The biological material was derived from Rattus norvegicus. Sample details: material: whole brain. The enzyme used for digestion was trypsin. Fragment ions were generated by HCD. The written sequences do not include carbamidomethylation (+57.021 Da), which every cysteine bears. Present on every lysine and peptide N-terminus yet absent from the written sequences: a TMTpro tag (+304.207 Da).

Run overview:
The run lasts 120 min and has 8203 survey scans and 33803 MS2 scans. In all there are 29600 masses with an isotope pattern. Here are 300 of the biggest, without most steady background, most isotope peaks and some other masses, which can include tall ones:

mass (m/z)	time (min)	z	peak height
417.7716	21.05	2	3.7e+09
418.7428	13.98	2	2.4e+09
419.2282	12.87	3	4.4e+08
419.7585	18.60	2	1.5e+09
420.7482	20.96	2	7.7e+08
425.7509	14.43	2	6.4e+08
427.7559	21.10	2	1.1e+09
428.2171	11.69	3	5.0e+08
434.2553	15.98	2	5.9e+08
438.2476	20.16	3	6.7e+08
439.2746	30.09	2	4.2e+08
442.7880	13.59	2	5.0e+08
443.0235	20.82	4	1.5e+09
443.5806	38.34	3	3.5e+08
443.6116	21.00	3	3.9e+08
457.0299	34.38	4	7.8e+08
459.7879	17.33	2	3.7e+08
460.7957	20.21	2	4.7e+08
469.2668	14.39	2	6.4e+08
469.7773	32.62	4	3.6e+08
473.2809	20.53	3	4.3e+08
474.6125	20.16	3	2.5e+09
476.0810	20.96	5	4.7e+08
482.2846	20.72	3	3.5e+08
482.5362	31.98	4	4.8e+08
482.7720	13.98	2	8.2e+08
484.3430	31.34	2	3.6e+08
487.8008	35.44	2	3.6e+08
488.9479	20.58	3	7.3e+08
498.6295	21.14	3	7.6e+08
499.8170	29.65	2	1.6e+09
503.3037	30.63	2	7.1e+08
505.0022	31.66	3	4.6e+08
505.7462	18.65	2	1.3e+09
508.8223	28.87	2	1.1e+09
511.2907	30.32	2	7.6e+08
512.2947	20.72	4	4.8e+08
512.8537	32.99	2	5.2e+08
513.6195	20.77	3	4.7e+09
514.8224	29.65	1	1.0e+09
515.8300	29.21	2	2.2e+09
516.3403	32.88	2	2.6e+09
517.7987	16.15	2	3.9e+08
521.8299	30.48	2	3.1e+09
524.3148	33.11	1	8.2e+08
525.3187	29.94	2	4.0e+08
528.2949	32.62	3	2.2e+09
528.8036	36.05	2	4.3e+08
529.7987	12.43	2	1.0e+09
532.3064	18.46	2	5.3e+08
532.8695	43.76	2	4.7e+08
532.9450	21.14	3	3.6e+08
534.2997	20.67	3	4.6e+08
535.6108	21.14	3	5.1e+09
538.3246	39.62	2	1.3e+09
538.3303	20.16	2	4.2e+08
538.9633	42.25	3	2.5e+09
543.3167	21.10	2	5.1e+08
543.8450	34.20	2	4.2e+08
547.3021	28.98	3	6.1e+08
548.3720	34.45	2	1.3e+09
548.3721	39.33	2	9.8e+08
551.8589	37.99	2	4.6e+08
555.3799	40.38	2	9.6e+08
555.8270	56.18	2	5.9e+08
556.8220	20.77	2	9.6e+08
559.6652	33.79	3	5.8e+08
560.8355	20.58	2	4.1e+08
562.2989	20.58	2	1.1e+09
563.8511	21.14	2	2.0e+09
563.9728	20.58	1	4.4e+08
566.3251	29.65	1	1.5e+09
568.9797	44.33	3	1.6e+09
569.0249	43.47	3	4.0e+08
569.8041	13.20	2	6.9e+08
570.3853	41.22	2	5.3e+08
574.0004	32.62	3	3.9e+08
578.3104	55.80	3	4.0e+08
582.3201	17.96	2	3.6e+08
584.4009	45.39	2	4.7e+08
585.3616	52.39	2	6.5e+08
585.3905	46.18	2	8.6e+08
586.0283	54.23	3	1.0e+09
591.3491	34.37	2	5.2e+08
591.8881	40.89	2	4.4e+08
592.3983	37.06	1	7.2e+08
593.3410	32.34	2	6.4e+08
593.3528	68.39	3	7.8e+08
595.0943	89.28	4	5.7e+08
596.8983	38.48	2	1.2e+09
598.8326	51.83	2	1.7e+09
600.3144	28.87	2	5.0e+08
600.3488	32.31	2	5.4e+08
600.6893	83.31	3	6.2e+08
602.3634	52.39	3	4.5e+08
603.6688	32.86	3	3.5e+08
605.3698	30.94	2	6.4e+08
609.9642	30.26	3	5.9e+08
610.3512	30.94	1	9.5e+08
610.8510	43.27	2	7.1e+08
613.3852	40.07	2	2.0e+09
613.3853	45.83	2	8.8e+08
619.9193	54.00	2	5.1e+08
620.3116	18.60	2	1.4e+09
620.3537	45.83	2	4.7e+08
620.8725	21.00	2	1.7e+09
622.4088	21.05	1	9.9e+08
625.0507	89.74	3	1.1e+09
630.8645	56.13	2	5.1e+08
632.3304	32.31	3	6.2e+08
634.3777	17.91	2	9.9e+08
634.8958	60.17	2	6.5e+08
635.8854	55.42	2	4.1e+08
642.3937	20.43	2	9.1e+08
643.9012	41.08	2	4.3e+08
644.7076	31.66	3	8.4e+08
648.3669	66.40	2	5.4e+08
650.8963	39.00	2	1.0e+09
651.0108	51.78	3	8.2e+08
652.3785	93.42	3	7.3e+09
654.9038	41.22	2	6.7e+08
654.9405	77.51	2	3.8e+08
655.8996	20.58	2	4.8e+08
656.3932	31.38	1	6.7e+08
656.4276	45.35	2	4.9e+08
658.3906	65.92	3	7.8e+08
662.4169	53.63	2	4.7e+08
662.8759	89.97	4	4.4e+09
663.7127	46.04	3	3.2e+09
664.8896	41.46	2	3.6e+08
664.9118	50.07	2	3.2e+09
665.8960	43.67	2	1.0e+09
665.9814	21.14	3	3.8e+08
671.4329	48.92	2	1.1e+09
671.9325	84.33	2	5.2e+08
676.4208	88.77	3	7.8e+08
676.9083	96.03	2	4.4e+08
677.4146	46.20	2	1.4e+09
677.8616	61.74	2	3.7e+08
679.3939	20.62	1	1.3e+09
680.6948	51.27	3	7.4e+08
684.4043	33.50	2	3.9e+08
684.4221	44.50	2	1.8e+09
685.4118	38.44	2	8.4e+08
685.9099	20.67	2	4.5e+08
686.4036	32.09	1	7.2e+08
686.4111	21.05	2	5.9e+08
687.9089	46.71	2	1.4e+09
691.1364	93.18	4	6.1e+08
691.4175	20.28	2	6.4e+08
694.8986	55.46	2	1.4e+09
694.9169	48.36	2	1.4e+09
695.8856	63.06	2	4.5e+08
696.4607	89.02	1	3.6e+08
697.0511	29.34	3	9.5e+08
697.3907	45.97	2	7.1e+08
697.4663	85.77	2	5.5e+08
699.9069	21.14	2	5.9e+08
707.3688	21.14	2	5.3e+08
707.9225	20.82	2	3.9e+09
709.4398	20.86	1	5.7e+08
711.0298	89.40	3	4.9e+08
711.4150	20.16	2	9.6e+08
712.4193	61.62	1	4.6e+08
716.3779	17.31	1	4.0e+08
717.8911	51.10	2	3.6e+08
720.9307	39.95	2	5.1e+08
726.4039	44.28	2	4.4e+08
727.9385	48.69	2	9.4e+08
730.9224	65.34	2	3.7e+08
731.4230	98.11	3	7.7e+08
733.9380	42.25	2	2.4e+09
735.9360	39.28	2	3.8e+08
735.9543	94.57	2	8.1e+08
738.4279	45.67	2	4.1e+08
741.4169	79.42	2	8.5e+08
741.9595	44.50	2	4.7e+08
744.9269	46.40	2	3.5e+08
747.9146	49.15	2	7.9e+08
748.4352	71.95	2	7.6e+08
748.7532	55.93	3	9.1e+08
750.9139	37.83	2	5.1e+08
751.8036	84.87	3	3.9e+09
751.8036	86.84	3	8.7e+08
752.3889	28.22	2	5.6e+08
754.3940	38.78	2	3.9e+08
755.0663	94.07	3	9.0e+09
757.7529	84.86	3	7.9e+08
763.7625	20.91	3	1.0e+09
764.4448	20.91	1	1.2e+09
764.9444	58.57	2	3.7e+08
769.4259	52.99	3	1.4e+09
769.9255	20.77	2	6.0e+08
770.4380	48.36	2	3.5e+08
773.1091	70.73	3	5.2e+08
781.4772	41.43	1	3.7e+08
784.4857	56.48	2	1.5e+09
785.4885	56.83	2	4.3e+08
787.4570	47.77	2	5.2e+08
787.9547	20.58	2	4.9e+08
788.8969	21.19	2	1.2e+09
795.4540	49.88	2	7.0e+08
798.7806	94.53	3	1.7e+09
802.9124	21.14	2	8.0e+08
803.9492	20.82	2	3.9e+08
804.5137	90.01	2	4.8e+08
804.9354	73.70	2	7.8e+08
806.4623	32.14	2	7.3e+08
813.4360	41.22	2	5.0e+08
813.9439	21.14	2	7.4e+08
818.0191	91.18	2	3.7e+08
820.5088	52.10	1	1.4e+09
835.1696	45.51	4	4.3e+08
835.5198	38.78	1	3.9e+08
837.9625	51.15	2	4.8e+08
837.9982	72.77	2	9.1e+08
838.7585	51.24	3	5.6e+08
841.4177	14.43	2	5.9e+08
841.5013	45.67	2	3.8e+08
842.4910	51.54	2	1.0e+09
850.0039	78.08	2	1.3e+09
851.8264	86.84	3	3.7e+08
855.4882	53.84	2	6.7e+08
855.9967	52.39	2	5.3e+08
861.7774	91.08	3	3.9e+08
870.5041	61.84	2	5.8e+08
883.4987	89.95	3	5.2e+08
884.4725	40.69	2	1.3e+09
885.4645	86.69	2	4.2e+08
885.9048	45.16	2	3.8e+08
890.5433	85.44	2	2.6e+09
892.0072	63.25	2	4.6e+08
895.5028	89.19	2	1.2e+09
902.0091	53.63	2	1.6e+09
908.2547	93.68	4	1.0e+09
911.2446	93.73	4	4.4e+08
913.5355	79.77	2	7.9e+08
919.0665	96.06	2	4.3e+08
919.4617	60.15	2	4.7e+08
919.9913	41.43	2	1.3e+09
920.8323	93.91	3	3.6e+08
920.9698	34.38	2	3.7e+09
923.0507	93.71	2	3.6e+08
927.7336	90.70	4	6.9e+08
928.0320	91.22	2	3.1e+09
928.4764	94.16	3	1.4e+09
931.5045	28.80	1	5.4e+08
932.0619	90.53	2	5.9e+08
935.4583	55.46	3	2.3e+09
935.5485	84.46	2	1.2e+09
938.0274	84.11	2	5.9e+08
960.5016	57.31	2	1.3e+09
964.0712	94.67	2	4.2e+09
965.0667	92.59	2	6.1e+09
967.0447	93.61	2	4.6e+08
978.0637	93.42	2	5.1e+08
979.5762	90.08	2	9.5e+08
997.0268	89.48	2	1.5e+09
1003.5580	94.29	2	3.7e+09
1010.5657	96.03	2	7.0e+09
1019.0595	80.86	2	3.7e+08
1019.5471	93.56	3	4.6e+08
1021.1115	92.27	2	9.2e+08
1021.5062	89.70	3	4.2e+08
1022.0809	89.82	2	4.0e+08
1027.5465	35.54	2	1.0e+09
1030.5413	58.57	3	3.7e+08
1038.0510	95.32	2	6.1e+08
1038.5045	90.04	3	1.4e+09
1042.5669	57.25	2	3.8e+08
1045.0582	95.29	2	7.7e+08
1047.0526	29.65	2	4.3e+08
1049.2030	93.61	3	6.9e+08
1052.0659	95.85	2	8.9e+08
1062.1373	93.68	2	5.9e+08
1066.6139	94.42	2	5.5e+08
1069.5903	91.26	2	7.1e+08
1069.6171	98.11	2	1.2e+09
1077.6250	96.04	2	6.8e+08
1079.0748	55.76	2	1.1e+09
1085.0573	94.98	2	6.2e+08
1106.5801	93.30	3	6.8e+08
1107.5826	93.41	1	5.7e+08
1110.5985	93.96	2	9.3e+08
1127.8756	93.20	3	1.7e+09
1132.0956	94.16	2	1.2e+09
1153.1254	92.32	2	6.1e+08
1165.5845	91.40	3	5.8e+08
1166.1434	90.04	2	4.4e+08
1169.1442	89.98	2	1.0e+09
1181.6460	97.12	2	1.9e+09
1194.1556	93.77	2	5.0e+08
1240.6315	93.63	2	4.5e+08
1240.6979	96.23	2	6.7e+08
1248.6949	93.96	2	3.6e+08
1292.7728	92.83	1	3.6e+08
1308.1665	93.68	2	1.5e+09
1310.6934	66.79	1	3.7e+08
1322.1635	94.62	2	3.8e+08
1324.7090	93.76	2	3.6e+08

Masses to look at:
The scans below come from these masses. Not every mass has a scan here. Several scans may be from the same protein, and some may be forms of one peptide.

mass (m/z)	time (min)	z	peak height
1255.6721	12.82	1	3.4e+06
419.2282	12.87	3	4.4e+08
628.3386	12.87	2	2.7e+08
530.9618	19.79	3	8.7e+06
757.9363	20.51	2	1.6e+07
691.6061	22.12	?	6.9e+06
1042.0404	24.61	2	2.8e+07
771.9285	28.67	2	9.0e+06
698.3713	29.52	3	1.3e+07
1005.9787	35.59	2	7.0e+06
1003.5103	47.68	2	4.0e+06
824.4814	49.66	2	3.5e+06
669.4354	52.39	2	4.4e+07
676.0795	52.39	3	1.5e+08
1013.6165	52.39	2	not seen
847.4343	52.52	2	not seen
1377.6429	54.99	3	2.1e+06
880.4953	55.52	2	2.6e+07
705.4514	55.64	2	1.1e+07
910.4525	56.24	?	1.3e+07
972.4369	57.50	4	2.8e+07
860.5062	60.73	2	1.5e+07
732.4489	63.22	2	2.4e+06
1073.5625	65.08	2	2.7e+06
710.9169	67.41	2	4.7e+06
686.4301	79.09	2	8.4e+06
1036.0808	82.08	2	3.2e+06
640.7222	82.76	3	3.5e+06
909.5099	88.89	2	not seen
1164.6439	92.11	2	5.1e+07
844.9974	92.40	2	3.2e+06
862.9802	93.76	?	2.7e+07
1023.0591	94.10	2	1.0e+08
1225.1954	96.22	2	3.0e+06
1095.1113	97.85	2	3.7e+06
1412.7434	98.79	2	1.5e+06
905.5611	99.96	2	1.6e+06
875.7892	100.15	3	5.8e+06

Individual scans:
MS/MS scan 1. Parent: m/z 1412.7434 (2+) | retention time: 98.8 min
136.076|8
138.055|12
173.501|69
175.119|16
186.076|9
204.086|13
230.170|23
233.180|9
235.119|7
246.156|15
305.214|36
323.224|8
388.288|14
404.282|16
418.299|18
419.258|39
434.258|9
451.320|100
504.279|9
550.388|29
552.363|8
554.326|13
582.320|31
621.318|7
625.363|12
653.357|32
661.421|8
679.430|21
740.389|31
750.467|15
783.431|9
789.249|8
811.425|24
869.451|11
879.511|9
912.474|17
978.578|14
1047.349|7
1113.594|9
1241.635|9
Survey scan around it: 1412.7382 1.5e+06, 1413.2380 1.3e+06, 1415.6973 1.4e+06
Plausible peptides:
- NYASATLSEFLSEEVEAEVK (99%)
Peak annotations:
y1: 451.32
y2: 550.39
y3: 679.43
y4: 750.47
y5: 879.51
y6: 978.58
b1: 419.26
b2: 582.32
b3: 653.36
b4: 740.39
b5: 811.43
b6: 912.47
b9: 1241.64
y3-H2O: 661.42
a2: 554.33
a3: 625.36
a5: 783.43
Imm-Y: 136.08
tag ion: 305.21

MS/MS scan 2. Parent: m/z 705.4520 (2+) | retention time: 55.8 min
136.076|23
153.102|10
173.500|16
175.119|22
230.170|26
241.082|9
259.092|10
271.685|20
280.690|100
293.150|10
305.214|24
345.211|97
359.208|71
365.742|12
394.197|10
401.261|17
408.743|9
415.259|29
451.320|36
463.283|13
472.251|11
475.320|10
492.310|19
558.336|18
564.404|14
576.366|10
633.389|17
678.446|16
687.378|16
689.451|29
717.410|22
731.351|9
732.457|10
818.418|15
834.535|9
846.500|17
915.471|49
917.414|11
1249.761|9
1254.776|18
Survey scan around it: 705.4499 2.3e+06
Plausible peptides:
- TGLGVNLK (99%)
Peak annotations:
y1: 451.32
y2: 564.40
y3: 678.45
y5: 834.54
b2: 463.28
b3: 576.37
b4: 633.39
b5: 732.46
b6: 846.50
tag ion: 305.21

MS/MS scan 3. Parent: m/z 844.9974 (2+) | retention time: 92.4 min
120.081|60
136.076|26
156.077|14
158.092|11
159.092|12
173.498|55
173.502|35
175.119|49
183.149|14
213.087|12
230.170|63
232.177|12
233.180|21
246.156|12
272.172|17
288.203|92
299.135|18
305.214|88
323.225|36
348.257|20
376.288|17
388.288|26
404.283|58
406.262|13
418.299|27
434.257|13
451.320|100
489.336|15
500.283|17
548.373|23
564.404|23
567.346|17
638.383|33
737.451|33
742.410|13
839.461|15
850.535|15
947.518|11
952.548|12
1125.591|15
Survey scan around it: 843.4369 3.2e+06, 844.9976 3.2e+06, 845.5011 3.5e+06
Plausible peptides:
- VYAVICDLK (99%)
Peak annotations:
y1: 451.32
y2: 564.40
y4: 839.46
y5: 952.55
b1: 404.28
b2: 567.35
b3: 638.38
b4: 737.45
b5: 850.54
b7: 1125.59
a1: 376.29
Imm-Y: 136.08
tag ion: 305.21

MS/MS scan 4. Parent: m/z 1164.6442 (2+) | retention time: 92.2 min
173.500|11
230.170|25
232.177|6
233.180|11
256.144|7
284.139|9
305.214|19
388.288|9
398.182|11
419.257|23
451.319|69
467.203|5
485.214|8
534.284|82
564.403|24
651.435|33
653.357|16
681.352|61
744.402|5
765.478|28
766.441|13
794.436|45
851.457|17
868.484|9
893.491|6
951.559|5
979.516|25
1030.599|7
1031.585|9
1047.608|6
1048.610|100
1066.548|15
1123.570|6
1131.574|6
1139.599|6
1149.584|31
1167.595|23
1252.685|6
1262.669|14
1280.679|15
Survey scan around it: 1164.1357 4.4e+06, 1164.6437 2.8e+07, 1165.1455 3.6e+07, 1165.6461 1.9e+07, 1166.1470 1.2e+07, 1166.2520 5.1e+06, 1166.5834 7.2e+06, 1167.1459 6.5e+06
Plausible peptides:
- NDFIGQSTIPWNSLK (99%)
Peak annotations:
y1: 451.32
y2: 564.40
y3: 651.44
y4: 765.48
y5: 951.56
y6: 1048.61
b1: 419.26
b2: 534.28
b3: 681.35
b4: 794.44
b5: 851.46
b6: 979.52
b7: 1066.55
b8: 1167.60
b9: 1280.68
y6-H2O: 1030.60
y6-NH3: 1031.59
b8-H2O: 1149.58
b9-H2O: 1262.67
a3: 653.36
a4: 766.44
a8: 1139.60
a9: 1252.69
internal-PW-CO: 256.14
internal-PW: 284.14
internal-PWN: 398.18
internal-PWNS: 485.21
tag ion: 305.21

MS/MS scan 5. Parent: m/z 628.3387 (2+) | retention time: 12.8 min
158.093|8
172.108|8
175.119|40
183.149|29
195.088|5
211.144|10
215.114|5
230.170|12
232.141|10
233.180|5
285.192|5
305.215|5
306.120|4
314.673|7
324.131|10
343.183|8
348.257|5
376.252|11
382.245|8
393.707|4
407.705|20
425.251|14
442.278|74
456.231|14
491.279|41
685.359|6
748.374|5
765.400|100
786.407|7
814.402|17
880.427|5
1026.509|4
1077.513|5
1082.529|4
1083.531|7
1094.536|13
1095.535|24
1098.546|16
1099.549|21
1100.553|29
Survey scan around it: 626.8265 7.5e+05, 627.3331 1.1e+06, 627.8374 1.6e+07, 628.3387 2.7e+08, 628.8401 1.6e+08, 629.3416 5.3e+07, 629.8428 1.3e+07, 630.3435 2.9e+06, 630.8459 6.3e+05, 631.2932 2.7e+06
Plausible peptides:
- ADHGEPIGR (99%)
Peak annotations:
y1: 175.12
y2: 232.14
y4: 442.28
y6²⁺: 314.67
y7: 765.40
y8: 880.43
b1: 376.25
b2: 491.28
b4: 685.36
b4²⁺: 343.18
b5: 814.40
b5²⁺: 407.71
b6²⁺: 456.23
y1-NH3: 158.09
y2-NH3: 215.11
y4-NH3: 425.25
y7-NH3: 748.37
a1: 348.26
a5: 786.41
internal-PI-CO: 183.15
internal-HG: 195.09
internal-PI: 211.14
internal-HGE-H2O: 306.12
internal-HGE: 324.13
tag ion: 305.22

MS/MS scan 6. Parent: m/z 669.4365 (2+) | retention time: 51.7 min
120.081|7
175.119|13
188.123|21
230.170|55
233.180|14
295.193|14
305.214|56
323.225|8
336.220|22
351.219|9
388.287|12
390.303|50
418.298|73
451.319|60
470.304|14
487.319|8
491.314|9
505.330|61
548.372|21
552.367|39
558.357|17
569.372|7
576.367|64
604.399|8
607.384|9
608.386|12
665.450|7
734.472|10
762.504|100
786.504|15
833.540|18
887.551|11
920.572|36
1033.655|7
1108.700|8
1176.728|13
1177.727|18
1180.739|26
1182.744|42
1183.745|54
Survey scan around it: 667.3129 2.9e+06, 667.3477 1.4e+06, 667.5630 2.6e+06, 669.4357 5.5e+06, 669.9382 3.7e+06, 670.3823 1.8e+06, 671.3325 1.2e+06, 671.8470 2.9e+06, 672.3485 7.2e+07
Plausible peptides:
- ISAPLTK (99%)
Peak annotations:
y1: 451.32
y2: 552.37
y3: 665.45
y4: 762.50
y5: 833.54
y6: 920.57
b1: 418.30
b2: 505.33
b3: 576.37
b5: 786.50
b6: 887.55
b2-H2O: 487.32
b3-H2O: 558.36
a1: 390.30
a3: 548.37
tag ion: 305.21

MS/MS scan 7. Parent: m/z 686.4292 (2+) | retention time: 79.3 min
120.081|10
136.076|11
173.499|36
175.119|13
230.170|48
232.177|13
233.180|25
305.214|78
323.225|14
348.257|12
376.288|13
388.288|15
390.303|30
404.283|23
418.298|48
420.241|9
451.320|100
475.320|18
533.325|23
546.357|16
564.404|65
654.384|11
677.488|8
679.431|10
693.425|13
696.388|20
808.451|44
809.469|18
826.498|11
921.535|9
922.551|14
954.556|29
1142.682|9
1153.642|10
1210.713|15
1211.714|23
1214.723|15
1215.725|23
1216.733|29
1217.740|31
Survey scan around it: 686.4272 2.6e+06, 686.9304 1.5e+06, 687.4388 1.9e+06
Plausible peptides:
- IGAFDLK (99%)
Peak annotations:
y1: 451.32
y2: 564.40
y3: 679.43
y4: 826.50
y6: 954.56
b1: 418.30
b2: 475.32
b3: 546.36
b4: 693.43
b5: 808.45
b6: 921.54
y4-NH3: 809.47
a1: 390.30
Imm-F: 120.08
tag ion: 305.21

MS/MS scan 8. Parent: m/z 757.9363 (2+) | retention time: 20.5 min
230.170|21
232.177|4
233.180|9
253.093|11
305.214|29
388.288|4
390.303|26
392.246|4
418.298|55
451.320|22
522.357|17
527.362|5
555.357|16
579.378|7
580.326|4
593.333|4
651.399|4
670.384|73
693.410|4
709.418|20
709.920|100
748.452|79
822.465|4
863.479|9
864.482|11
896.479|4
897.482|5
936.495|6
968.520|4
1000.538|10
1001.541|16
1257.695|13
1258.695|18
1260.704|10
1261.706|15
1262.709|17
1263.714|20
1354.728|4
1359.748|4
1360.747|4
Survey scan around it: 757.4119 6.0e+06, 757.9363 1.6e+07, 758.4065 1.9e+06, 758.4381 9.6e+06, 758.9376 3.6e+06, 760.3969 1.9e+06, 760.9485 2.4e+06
Plausible peptides:
- SSTIQDQK (90%)
Peak annotations:
y1: 451.32
y2: 579.38
y4: 822.47
b1: 392.25
b3: 580.33
b4: 693.41
b6: 936.50
tag ion: 305.21

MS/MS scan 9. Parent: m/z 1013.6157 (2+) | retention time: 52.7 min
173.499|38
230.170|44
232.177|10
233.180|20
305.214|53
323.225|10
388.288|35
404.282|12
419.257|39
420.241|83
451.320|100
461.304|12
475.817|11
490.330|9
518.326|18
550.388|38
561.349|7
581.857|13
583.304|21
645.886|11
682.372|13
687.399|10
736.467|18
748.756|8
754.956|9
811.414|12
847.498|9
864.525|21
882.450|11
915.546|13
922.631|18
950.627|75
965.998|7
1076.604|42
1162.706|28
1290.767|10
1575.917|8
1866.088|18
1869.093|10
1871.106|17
Plausible peptides:
- NVKPDQWVK (99%)
Peak annotations:
y1: 451.32
y2: 550.39
y3: 736.47
y4: 864.53
y6: 1076.60
y7²⁺: 754.96
b1: 419.26
b2: 518.33
b3: 950.63
b5: 1162.71
b5²⁺: 581.86
b6: 1290.77
b6²⁺: 645.89
b8: 1575.92
y4-NH3: 847.50
a2: 490.33
a3: 922.63
tag ion: 305.21

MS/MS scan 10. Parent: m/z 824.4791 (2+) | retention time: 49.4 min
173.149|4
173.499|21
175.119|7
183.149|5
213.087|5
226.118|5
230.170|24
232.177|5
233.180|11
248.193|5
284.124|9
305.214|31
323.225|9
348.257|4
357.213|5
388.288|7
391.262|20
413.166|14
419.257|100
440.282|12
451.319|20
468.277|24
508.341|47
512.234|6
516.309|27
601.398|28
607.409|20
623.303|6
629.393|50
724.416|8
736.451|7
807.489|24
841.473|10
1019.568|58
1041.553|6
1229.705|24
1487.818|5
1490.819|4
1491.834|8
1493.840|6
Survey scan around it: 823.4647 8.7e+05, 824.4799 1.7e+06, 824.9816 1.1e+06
Plausible peptides:
- NPLPDAEVGK (99%)
Peak annotations:
y1: 451.32
y2: 508.34
y3: 607.41
y4: 736.45
y5: 807.49
y7: 1019.57
y9: 1229.71
b1: 419.26
b2: 516.31
b3: 629.39
b5: 841.47
b7: 1041.55
a1: 391.26
a3: 601.40
internal-PD: 213.09
internal-PDA: 284.12
internal-PDAE: 413.17
internal-PDAEV: 512.23
internal-PLPDAE: 623.30
tag ion: 305.21

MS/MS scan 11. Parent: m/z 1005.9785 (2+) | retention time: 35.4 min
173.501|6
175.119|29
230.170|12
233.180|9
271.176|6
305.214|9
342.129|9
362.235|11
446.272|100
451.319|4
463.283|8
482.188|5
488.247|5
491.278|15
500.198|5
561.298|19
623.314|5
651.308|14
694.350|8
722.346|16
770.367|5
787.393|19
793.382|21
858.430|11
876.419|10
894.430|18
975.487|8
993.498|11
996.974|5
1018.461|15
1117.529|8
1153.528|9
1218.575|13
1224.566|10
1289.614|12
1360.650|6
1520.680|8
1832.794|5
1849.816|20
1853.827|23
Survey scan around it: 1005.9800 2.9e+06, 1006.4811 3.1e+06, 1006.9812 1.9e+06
Plausible peptides:
- GECAATVCAPEDSALR (99%)
Peak annotations:
y1: 175.12
y4: 446.27
y5: 561.30
y7: 787.39
y8: 858.43
y9: 1018.46
y10: 1117.53
y11: 1218.58
y12: 1289.61
y13: 1360.65
y14: 1520.68
b1: 362.24
b2: 491.28
b3: 651.31
b4: 722.35
b5: 793.38
b6: 894.43
b7: 993.50
b8: 1153.53
b9: 1224.57
y2-NH3: 271.18
y7-NH3: 770.37
b6-H2O: 876.42
b7-H2O: 975.49
a2: 463.28
a3: 623.31
a4: 694.35
prec-H2O²⁺: 996.97
internal-PED: 342.13
internal-PEDSA: 500.20
tag ion: 305.21

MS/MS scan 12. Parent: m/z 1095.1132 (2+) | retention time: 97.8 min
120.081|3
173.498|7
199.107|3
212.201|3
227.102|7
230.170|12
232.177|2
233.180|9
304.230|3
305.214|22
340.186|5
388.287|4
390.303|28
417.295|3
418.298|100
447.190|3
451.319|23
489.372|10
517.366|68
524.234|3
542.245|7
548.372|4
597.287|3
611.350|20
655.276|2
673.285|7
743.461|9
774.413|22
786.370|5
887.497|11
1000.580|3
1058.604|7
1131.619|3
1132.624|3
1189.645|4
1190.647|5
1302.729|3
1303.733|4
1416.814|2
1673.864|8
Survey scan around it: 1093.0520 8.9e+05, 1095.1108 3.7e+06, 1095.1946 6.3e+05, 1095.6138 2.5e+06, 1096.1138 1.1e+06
Plausible peptides:
- LVPELSDMIIYCK (99%)
Peak annotations:
y1: 451.32
y2: 611.35
y3: 774.41
y4: 887.50
y5: 1000.58
y6: 1131.62
b1: 418.30
b2: 517.37
b4: 743.46
b7: 1058.60
b8: 1189.65
b9: 1302.73
a1: 390.30
a2: 489.37
internal-PE-CO: 199.11
internal-PE: 227.10
internal-PEL: 340.19
internal-LSDM: 447.19
internal-PELSD: 542.25
internal-PELSDM: 673.29
tag ion: 305.21
y6 iso1: 1132.62
b8 iso1: 1190.65
b9 iso1: 1303.73

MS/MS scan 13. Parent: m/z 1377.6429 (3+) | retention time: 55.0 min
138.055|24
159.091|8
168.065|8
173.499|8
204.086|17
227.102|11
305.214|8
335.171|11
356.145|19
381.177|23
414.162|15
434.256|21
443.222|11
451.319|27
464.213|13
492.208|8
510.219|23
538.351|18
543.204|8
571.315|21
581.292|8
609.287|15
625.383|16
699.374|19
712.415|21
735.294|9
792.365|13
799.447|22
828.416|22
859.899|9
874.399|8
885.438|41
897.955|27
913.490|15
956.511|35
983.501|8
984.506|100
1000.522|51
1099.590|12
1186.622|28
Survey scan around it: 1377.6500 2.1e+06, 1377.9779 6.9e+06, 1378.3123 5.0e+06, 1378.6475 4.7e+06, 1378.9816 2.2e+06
Plausible peptides:
- EHQEGVPNSDEGYWDSTTPGPEEVSVSNSSSSK (99%)
Peak annotations:
y1: 451.32
y2: 538.35
y3: 625.38
y4: 712.42
y5: 799.45
y6: 913.49
y7: 1000.52
y8: 1099.59
y9: 1186.62
y15²⁺: 897.96
b1: 434.26
b2: 571.32
b3: 699.37
b4: 828.42
b5: 885.44
b5²⁺: 443.22
b6: 984.51
b12²⁺: 792.37
y7-NH3: 983.50
a6: 956.51
internal-PE: 227.10
internal-PEE: 356.15
internal-PGPE: 381.18
internal-PNSD: 414.16
internal-PGPEE: 510.22
internal-PNSDE: 543.20
internal-PGPEEV: 609.29
Imm-W: 159.09
tag ion: 305.21

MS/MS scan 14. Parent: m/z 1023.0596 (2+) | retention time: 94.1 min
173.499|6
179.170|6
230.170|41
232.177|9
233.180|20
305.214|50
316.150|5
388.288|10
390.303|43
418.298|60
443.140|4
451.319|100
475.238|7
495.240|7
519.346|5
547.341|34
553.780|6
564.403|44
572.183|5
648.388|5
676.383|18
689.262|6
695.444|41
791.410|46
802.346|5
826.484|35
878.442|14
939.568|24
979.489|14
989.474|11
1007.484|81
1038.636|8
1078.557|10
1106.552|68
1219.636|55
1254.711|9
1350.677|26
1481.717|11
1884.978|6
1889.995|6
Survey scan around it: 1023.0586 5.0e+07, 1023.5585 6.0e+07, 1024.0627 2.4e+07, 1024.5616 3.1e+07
Plausible peptides:
- IEEDSEVLMMIK (99%)
Peak annotations:
y1: 451.32
y2: 564.40
y3: 695.44
y4: 826.48
y5: 939.57
y6: 1038.64
y8: 1254.71
b1: 418.30
b2: 547.34
b3: 676.38
b4: 791.41
b5: 878.44
b6: 1007.48
b7: 1106.55
b8: 1219.64
b9: 1350.68
b10: 1481.72
b6-H2O: 989.47
a1: 390.30
a2: 519.35
a3: 648.39
a6: 979.49
a7: 1078.56
internal-SEV: 316.15
internal-VLMM: 475.24
tag ion: 305.21

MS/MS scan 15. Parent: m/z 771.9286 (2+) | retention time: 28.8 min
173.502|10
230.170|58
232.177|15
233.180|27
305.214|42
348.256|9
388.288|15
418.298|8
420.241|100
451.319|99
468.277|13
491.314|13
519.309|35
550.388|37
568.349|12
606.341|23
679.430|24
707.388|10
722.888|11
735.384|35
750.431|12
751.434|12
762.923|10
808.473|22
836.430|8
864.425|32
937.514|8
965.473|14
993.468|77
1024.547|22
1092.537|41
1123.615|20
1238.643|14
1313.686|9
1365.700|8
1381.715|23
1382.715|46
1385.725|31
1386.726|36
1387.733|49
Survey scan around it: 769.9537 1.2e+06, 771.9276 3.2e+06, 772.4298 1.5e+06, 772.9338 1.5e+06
Plausible peptides:
- DVSEEEVK (99%)
Peak annotations:
y1: 451.32
y2: 550.39
y3: 679.43
y4: 808.47
y5: 937.51
y6: 1024.55
y7: 1123.62
b1: 420.24
b2: 519.31
b3: 606.34
b4: 735.38
b5: 864.43
b6: 993.47
b7: 1092.54
a2: 491.31
a4: 707.39
a5: 836.43
a6: 965.47
prec-H2O²⁺: 762.92
tag ion: 305.21

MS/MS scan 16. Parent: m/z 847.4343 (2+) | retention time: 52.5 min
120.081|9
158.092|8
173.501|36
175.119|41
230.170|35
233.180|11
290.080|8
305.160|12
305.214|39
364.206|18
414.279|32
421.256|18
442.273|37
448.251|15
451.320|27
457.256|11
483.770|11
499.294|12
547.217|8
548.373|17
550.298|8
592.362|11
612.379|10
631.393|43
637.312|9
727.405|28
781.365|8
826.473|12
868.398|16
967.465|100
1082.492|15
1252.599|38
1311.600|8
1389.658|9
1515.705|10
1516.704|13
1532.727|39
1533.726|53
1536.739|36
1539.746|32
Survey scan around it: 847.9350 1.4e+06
Plausible peptides:
- HGLDVSACEVFR (99%)
Peak annotations:
y1: 175.12
y3: 421.26
y4: 550.30
y6: 781.37
y7: 868.40
y8: 967.47
y9: 1082.49
y11: 1252.60
b1: 442.27
b2: 499.29
b3: 612.38
b4: 727.41
b5: 826.47
b6²⁺: 457.26
b9²⁺: 637.31
y1-NH3: 158.09
y2-NH3: 305.16
b6-H2O²⁺: 448.25
b7-H2O²⁺: 483.77
a1: 414.28
internal-CE: 290.08
Imm-F: 120.08
tag ion: 305.21

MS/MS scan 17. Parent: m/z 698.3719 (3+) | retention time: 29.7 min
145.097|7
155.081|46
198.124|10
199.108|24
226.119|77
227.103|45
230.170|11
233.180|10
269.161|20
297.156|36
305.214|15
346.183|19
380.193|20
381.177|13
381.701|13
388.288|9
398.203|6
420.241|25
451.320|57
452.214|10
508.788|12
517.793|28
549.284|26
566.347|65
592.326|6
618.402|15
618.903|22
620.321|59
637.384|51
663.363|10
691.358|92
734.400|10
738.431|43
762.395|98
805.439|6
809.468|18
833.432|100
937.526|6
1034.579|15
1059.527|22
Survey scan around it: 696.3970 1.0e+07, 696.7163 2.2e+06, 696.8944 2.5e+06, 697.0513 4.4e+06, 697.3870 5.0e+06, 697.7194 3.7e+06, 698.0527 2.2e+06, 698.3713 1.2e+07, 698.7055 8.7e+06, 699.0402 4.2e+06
Plausible peptides:
- DEAAAAPEPGAATADK (99%)
Peak annotations:
y1: 451.32
y2: 566.35
y3: 637.38
y4: 738.43
y5: 809.47
y7: 937.53
y8: 1034.58
y8²⁺: 517.79
b1: 420.24
b2: 549.28
b3: 620.32
b4: 691.36
b5: 762.40
b6: 833.43
b8: 1059.53
y8-H2O²⁺: 508.79
a3: 592.33
a4: 663.36
a5: 734.40
a6: 805.44
internal-PG: 155.08
internal-PE-CO: 199.11
internal-PGA: 226.12
internal-PE: 227.10
internal-PGAA: 297.16
internal-PEPG: 381.18
internal-PGAAT: 398.20
internal-PEPGA: 452.21
tag ion: 305.21

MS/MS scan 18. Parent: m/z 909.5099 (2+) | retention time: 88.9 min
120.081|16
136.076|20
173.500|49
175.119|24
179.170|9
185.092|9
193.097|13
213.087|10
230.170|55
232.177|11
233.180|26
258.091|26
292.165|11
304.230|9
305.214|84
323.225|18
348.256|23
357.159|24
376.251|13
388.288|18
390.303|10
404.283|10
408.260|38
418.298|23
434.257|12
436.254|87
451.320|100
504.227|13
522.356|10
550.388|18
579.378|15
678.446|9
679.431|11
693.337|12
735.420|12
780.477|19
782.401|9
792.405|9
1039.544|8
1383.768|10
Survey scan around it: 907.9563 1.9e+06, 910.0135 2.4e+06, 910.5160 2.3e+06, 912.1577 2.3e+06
Plausible peptides:
- MPCVFVTEVK (99%)
Peak annotations:
y1: 451.32
y2: 550.39
y3: 679.43
y4: 780.48
b1: 436.25
b3: 693.34
b4: 792.41
a1: 408.26
internal-PCV: 357.16
internal-PCVF: 504.23
Imm-F: 120.08
tag ion: 305.21

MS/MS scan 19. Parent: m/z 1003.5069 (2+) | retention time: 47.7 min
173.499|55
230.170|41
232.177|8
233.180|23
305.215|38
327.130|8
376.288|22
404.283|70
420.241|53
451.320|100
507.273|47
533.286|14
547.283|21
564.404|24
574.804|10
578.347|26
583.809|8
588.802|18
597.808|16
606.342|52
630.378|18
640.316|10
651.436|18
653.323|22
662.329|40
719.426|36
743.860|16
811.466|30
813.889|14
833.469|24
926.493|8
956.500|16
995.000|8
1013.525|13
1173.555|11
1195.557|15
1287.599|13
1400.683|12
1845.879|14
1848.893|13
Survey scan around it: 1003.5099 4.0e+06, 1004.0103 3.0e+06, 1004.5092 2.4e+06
Plausible peptides:
- DSVLNCSDCSIK (99%)
Peak annotations:
y1: 451.32
y2: 564.40
y3: 651.44
y4: 811.47
y5: 926.49
y6: 1013.53
y7: 1173.56
y8: 1287.60
y9: 1400.68
b1: 420.24
b2: 507.27
b3: 606.34
b4: 719.43
b5: 833.47
b8: 1195.56
a3: 578.35
prec-NH3²⁺: 995.00
tag ion: 305.22

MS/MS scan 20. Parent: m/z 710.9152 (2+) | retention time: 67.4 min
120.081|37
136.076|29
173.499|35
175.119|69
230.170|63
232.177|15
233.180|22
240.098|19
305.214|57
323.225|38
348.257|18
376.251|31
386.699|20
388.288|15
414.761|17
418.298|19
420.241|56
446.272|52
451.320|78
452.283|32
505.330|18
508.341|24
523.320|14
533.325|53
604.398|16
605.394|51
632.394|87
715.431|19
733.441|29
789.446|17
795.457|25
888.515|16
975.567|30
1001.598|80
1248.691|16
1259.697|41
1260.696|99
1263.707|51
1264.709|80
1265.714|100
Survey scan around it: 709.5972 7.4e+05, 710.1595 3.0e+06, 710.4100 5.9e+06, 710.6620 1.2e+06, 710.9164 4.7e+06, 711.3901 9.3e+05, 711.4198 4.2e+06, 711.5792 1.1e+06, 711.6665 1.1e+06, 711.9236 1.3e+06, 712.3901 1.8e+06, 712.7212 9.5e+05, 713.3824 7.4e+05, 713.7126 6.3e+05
Plausible peptides:
- DLVTLEVTAR (90%)
Peak annotations:
y1: 175.12
y4: 446.27
y7: 789.45
y8: 888.52
y9: 1001.60
b1: 420.24
b2: 533.33
b3: 632.39
b4: 733.44
b6: 975.57
b4-H2O: 715.43
a2: 505.33
a3: 604.40
tag ion: 305.21

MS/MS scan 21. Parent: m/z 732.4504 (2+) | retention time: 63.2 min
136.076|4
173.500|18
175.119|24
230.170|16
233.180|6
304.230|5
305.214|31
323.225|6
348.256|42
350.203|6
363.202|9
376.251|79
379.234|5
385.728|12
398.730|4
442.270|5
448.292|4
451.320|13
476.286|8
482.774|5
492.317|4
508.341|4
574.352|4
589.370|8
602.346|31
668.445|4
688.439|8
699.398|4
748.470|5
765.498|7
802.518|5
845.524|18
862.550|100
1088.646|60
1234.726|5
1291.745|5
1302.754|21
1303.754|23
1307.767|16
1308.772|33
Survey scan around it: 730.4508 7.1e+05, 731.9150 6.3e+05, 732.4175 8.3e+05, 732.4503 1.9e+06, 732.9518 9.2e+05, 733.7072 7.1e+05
Plausible peptides:
- APEPPPALIVR (99%)
Peak annotations:
y1: 175.12
y6: 668.45
y7: 765.50
y8: 862.55
y10: 1088.65
b1: 376.25
b3: 602.35
b4: 699.40
y7-NH3: 748.47
y8-NH3: 845.52
a1: 348.26
a3: 574.35
internal-PPPA: 363.20
internal-PPAL: 379.23
internal-PPPAL: 476.29
internal-PPALI: 492.32
internal-PPPALI: 589.37
tag ion: 305.21

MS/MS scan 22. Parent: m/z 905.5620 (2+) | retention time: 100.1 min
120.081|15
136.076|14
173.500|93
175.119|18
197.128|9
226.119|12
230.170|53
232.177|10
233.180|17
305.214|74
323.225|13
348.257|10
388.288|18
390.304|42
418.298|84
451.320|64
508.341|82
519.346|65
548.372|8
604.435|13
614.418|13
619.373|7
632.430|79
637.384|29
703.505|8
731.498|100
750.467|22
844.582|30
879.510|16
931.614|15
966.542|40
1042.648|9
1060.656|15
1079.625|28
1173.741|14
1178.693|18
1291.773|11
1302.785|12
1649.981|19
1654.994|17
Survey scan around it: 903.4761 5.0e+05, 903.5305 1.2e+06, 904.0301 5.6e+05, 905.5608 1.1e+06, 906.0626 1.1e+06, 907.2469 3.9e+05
Plausible peptides:
- LTLVISELEGK (99%)
Peak annotations:
y1: 451.32
y2: 508.34
y3: 637.38
y4: 750.47
y5: 879.51
y6: 966.54
y7: 1079.63
y8: 1178.69
y9: 1291.77
b1: 418.30
b2: 519.35
b3: 632.43
b4: 731.50
b5: 844.58
b6: 931.61
b7: 1060.66
b8: 1173.74
b9: 1302.79
y3-H2O: 619.37
b3-H2O: 614.42
b7-H2O: 1042.65
a1: 390.30
a3: 604.44
a4: 703.51
tag ion: 305.21

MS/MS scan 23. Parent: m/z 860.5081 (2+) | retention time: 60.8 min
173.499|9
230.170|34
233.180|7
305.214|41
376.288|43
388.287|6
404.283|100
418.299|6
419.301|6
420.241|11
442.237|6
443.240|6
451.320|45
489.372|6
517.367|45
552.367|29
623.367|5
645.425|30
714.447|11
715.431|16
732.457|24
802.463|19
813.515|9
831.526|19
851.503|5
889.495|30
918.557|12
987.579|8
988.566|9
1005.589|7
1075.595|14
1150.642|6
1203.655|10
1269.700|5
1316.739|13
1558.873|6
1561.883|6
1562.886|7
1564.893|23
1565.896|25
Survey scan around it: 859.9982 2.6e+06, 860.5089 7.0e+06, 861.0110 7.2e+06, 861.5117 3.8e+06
Plausible peptides:
- VIQSVSSYTK (99%)
Peak annotations:
y1: 451.32
y2: 552.37
y3: 715.43
y4: 802.46
y5: 889.50
y6: 988.57
y7: 1075.60
y8: 1203.66
y9: 1316.74
b1: 404.28
b2: 517.37
b3: 645.43
b4: 732.46
b5: 831.53
b6: 918.56
b7: 1005.59
b9: 1269.70
b4-H2O: 714.45
b5-H2O: 813.52
b7-H2O: 987.58
b8-H2O: 1150.64
a1: 376.29
a2: 489.37
prec-H2O²⁺: 851.50
tag ion: 305.21

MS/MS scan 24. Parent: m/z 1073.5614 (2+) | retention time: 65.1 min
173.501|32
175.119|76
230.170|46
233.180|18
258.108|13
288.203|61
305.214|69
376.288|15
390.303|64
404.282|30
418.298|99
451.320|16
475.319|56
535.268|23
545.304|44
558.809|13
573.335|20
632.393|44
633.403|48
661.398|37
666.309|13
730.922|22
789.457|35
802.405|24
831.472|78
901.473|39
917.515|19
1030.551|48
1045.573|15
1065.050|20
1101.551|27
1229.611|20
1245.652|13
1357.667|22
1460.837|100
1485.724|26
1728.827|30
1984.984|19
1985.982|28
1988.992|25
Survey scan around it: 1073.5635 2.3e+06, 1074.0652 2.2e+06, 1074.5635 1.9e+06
Plausible peptides:
- LGWQQQAEVQELQER (99%)
Peak annotations:
y1: 175.12
y4: 545.30
y6: 802.41
y7: 901.47
y9: 1101.55
y10: 1229.61
y11: 1357.67
y12: 1485.72
y14: 1728.83
b1: 418.30
b2: 475.32
b3: 661.40
b4: 789.46
b5: 917.52
b6: 1045.57
b8: 1245.65
a1: 390.30
a3: 633.40
prec-NH3²⁺: 1065.05
internal-QE: 258.11
tag ion: 305.21

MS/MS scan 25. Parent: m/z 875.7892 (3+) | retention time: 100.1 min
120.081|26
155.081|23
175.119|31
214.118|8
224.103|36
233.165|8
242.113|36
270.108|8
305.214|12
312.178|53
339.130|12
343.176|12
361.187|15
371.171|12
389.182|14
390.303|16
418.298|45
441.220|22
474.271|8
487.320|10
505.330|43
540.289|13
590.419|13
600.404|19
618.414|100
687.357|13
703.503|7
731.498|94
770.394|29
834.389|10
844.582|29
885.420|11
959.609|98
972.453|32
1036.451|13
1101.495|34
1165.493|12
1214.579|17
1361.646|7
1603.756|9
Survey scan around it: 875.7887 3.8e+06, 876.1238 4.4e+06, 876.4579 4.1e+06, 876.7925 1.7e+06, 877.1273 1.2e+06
Plausible peptides:
- ISLLLDPGSFLESDM[Oxidation]FVEHR (99%)
Peak annotations:
y1: 175.12
y2: 312.18
y3: 441.22
y4: 540.29
y5: 687.36
y6: 834.39
y8: 1036.45
y9: 1165.49
b1: 418.30
b2: 505.33
b3: 618.41
b4: 731.50
b5: 844.58
b6: 959.61
y6-CH4SO: 770.39
y7-CH4SO: 885.42
y8-CH4SO: 972.45
y9-CH4SO: 1101.50
y10-CH4SO: 1214.58
y11-CH4SO: 1361.65
b2-H2O: 487.32
b3-H2O: 600.40
a1: 390.30
a3: 590.42
a4: 703.50
internal-PG: 155.08
internal-PGS-H2O: 224.10
internal-PGS: 242.11
internal-DPG: 270.11
internal-PGSF: 389.18
Imm-F: 120.08
tag ion: 305.21

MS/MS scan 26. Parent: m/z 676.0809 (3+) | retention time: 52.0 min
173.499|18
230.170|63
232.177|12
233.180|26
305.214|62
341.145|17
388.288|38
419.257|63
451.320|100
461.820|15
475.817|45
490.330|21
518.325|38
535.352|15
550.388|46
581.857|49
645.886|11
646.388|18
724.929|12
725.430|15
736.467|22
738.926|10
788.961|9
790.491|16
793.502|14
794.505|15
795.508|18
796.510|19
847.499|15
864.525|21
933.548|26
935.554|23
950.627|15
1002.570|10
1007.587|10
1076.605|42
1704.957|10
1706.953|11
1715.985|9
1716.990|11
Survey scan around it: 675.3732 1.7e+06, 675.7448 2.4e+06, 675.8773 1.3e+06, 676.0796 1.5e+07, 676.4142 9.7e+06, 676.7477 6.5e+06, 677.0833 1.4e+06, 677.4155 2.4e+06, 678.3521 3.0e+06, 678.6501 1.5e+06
The same neutral mass as scan 9, at another charge. Shared peaks include that scan's b3, b5²⁺, b6²⁺, y1, y2, y3, y4 and y6.
Plausible peptides:
- NVKPDQWVK (99%)
Peak annotations:
y1: 451.32
y2: 550.39
y3: 736.47
y4: 864.53
y6: 1076.61
b1: 419.26
b2: 518.33
b3: 950.63
b3²⁺: 475.82
b5²⁺: 581.86
b6²⁺: 645.89
b7²⁺: 738.93
y4-NH3: 847.50
a2: 490.33
internal-PDQ: 341.15
tag ion: 305.21
b6²⁺ iso1: 646.39

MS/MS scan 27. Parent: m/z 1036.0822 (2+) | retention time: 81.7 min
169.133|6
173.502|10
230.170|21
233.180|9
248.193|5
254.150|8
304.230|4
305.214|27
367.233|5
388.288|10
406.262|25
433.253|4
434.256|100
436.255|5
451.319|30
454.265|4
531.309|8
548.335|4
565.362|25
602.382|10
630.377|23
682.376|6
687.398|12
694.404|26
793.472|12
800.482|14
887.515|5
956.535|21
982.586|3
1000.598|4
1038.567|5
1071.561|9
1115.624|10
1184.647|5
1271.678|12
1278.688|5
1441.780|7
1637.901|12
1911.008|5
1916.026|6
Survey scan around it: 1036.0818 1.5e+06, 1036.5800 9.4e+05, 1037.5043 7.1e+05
Plausible peptides:
- EPVGLSIDYVENK (99%)
Peak annotations:
y1: 451.32
y2: 565.36
y3: 694.40
y4: 793.47
y5: 956.54
y6: 1071.56
y7: 1184.65
y8: 1271.68
y10: 1441.78
y12: 1637.90
b1: 434.26
b2: 531.31
b3: 630.38
b4: 687.40
b5: 800.48
b6: 887.52
b7: 1000.60
b8: 1115.62
b9: 1278.69
y2-NH3: 548.34
b7-H2O: 982.59
a1: 406.26
a3: 602.38
internal-PVG: 254.15
internal-PVGL: 367.23
internal-PVGLS: 454.27
tag ion: 305.21

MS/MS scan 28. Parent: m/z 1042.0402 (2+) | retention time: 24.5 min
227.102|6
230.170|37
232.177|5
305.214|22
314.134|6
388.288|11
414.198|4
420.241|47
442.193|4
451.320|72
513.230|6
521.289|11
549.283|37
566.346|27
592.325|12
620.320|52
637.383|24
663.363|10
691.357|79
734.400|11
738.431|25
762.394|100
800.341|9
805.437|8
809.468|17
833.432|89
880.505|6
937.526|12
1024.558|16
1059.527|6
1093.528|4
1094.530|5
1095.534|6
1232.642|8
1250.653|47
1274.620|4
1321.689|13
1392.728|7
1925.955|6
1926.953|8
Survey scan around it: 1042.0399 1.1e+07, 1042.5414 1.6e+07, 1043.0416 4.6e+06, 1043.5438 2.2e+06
Plausible peptides:
- DEAAAAPESGAATADK (99%)
Peak annotations:
y1: 451.32
y2: 566.35
y3: 637.38
y4: 738.43
y5: 809.47
y6: 880.51
y7: 937.53
y8: 1024.56
y10: 1250.65
y11: 1321.69
y12: 1392.73
b1: 420.24
b2: 549.28
b3: 620.32
b4: 691.36
b5: 762.39
b6: 833.43
b8: 1059.53
b11: 1274.62
y10-H2O: 1232.64
a2: 521.29
a3: 592.33
a4: 663.36
a5: 734.40
a6: 805.44
internal-PE: 227.10
internal-PES: 314.13
internal-PESGA: 442.19
internal-PESGAA: 513.23
tag ion: 305.21

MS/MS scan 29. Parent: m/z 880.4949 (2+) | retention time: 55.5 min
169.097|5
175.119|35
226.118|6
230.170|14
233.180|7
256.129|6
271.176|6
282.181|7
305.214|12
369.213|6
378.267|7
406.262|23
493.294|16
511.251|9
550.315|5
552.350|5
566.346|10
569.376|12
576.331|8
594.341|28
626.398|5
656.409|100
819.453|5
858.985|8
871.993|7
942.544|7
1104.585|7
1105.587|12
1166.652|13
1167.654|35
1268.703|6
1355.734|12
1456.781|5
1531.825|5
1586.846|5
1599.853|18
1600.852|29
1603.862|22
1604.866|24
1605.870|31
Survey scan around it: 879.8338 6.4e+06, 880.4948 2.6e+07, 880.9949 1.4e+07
Plausible peptides:
- TSTPQGLDSPALLR (99%)
Peak annotations:
y1: 175.12
y5: 569.38
y6: 656.41
y11: 1166.65
b1: 406.26
b2: 493.29
b3: 594.34
b5: 819.45
b8: 1104.59
y2-NH3: 271.18
y5-NH3: 552.35
b3-H2O: 576.33
a1: 378.27
a3: 566.35
internal-PA: 169.10
internal-PQ: 226.12
internal-SPA: 256.13
internal-PAL: 282.18
internal-SPAL: 369.21
internal-PQGLD: 511.25
tag ion: 305.21

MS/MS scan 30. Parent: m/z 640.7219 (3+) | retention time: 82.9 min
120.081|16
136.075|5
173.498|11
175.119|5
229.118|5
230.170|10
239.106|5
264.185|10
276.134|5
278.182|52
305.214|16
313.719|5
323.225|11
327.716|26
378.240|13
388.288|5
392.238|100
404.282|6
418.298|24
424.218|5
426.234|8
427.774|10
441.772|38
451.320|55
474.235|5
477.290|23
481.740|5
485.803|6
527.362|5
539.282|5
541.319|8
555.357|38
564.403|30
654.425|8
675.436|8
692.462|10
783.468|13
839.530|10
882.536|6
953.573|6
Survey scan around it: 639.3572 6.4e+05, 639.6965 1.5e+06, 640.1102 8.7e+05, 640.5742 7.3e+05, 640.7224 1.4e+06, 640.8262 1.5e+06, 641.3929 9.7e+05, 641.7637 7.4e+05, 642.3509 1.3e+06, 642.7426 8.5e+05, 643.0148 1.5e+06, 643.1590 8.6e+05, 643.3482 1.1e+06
Plausible peptides:
- LHVEVAQFQLK (99%)
Peak annotations:
y1: 451.32
y2: 564.40
y3: 692.46
y4: 839.53
b1: 418.30
b2: 555.36
b2²⁺: 278.18
b3: 654.43
b3²⁺: 327.72
b4: 783.47
b4²⁺: 392.24
b5: 882.54
b5²⁺: 441.77
b6: 953.57
b6²⁺: 477.29
b7²⁺: 541.32
y3-NH3: 675.44
a2: 527.36
internal-VE: 229.12
internal-QF: 276.13
Imm-F: 120.08
tag ion: 305.21

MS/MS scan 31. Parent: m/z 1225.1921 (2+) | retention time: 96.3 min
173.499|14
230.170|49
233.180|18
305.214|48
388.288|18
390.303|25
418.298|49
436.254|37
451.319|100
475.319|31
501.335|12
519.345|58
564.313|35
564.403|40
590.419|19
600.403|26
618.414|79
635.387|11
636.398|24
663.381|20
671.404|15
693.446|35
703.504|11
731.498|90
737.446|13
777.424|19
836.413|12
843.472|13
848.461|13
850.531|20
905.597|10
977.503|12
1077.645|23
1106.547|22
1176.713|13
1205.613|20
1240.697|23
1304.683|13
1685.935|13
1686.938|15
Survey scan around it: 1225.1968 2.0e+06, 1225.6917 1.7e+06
Plausible peptides:
- GILTNGLVSVYELDYGK (55%)
- AAGSSGSMAKASAAELK (20%)
Peak annotations for the first candidate:
y1: 451.32
y3: 671.40
b2: 475.32
tag ion: 305.21

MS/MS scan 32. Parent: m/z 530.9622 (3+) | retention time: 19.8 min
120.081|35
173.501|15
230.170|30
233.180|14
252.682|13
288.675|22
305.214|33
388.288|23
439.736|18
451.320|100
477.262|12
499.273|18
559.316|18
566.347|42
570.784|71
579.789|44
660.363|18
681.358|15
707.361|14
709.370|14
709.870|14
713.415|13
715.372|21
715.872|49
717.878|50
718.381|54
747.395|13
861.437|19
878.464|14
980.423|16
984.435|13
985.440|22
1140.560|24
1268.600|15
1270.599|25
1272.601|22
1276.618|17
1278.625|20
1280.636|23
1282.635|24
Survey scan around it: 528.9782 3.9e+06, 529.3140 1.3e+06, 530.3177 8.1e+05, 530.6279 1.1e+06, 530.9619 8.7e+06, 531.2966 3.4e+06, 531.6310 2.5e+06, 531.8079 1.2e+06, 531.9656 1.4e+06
Plausible peptides:
- RDTSNFDK (98%)
Peak annotations:
y1: 451.32
y2: 566.35
y3: 713.42
b2²⁺: 288.68
b5: 878.46
b5²⁺: 439.74
b7: 1140.56
b7²⁺: 570.78
b2-NH3: 559.32
b3-NH3: 660.36
b4-NH3: 747.40
b5-NH3: 861.44
Imm-F: 120.08
tag ion: 305.21

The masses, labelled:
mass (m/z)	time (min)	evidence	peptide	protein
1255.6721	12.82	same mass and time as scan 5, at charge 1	ADHGEPIGR	Hsp90ab1
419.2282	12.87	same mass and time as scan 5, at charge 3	ADHGEPIGR	Hsp90ab1
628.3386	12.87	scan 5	ADHGEPIGR	Hsp90ab1
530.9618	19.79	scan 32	RDTSNFDK	Prkcb
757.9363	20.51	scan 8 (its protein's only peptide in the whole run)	SSTIQDQK	Wasf2 (rests on one peptide)
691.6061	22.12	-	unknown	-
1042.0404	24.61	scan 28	DEAAAAPESGAATADK	a variant or close relative of Marcks
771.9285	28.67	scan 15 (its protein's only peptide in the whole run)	DVSEEEVK	Pex1 (rests on one peptide)
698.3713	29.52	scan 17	DEAAAAPEPGAATADK	Marcks
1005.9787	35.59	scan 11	GECAATVCAPEDSALR	Fam171a1
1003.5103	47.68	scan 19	DSVLNCSDCSIK	Tdrd7
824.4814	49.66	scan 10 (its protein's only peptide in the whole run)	NPLPDAEVGK	Sfswap (rests on one peptide)
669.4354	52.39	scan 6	ISAPLTK	Flot2
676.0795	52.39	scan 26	NVKPDQWVK	Npepps
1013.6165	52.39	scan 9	NVKPDQWVK	Npepps
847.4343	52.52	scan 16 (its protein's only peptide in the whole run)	HGLDVSACEVFR	Coro2b (rests on one peptide)
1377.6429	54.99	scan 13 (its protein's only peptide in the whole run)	EHQEGVPNSDEGYWDSTTPGPEEVSVSNSSSSK	Amer2 (rests on one peptide)
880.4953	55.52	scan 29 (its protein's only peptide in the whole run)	TSTPQGLDSPALLR	Ddi2 (rests on one peptide)
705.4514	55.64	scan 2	TGLGVNLK	Lrp1b
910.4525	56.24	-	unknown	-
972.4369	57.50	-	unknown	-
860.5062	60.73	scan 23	VIQSVSSYTK	Dnajc6
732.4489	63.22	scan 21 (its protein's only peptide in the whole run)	APEPPPALIVR	Ythdc2 (rests on one peptide)
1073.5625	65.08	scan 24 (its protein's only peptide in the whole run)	LGWQQQAEVQELQER	Mtus2 (rests on one peptide)
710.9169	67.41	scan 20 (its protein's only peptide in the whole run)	DLVTLEVTAR	Pgghg (rests on one peptide)
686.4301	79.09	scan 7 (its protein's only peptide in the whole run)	IGAFDLK	Lbr (or a close relative) (rests on one peptide)
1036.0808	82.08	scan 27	EPVGLSIDYVENK	Lrp1b
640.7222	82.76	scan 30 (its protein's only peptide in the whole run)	LHVEVAQFQLK	Htatsf1 (rests on one peptide)
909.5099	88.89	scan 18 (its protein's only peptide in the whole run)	MPCVFVTEVK	RNA ligase 1 (Q6AXM9) (rests on one peptide)
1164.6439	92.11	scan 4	NDFIGQSTIPWNSLK	Plcd1
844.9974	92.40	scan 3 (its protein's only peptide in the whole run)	VYAVICDLK	Ubr1 (rests on one peptide)
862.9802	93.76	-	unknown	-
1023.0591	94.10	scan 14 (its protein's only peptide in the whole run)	IEEDSEVLMMIK	Cuta (rests on one peptide)
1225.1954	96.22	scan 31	GILTNGLVSVYELDYGK (uncertain)	Tdrd7, if the peptide is right
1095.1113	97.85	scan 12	LVPELSDMIIYCK	Plcd1
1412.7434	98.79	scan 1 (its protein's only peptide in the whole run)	NYASATLSEFLSEEVEAEVK	Nop58 (rests on one peptide)
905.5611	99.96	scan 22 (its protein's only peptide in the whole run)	LTLVISELEGK	Trim26 (rests on one peptide)
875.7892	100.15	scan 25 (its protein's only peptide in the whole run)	ISLLLDPGSFLESDM[Oxidation]FVEHR	Pccb (rests on one peptide)

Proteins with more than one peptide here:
- Scans 2 and 27: 2 peptides of LDL receptor related protein 1B (Lrp1b, F1M443). These scans cover residues 1411-1423 and 1801-1808 of its 4243 residues.
- Scans 4 and 12: 2 peptides of Phosphoinositide phospholipase C (Plcd1, A0A8I5Y0I7). These scans cover residues 488-500 and 740-754 of its 783 residues.
- Scans 17 and 28: 2 peptides of Myristoylated alanine-rich C-kinase substrate (Marcks, P30009) or of its close relatives.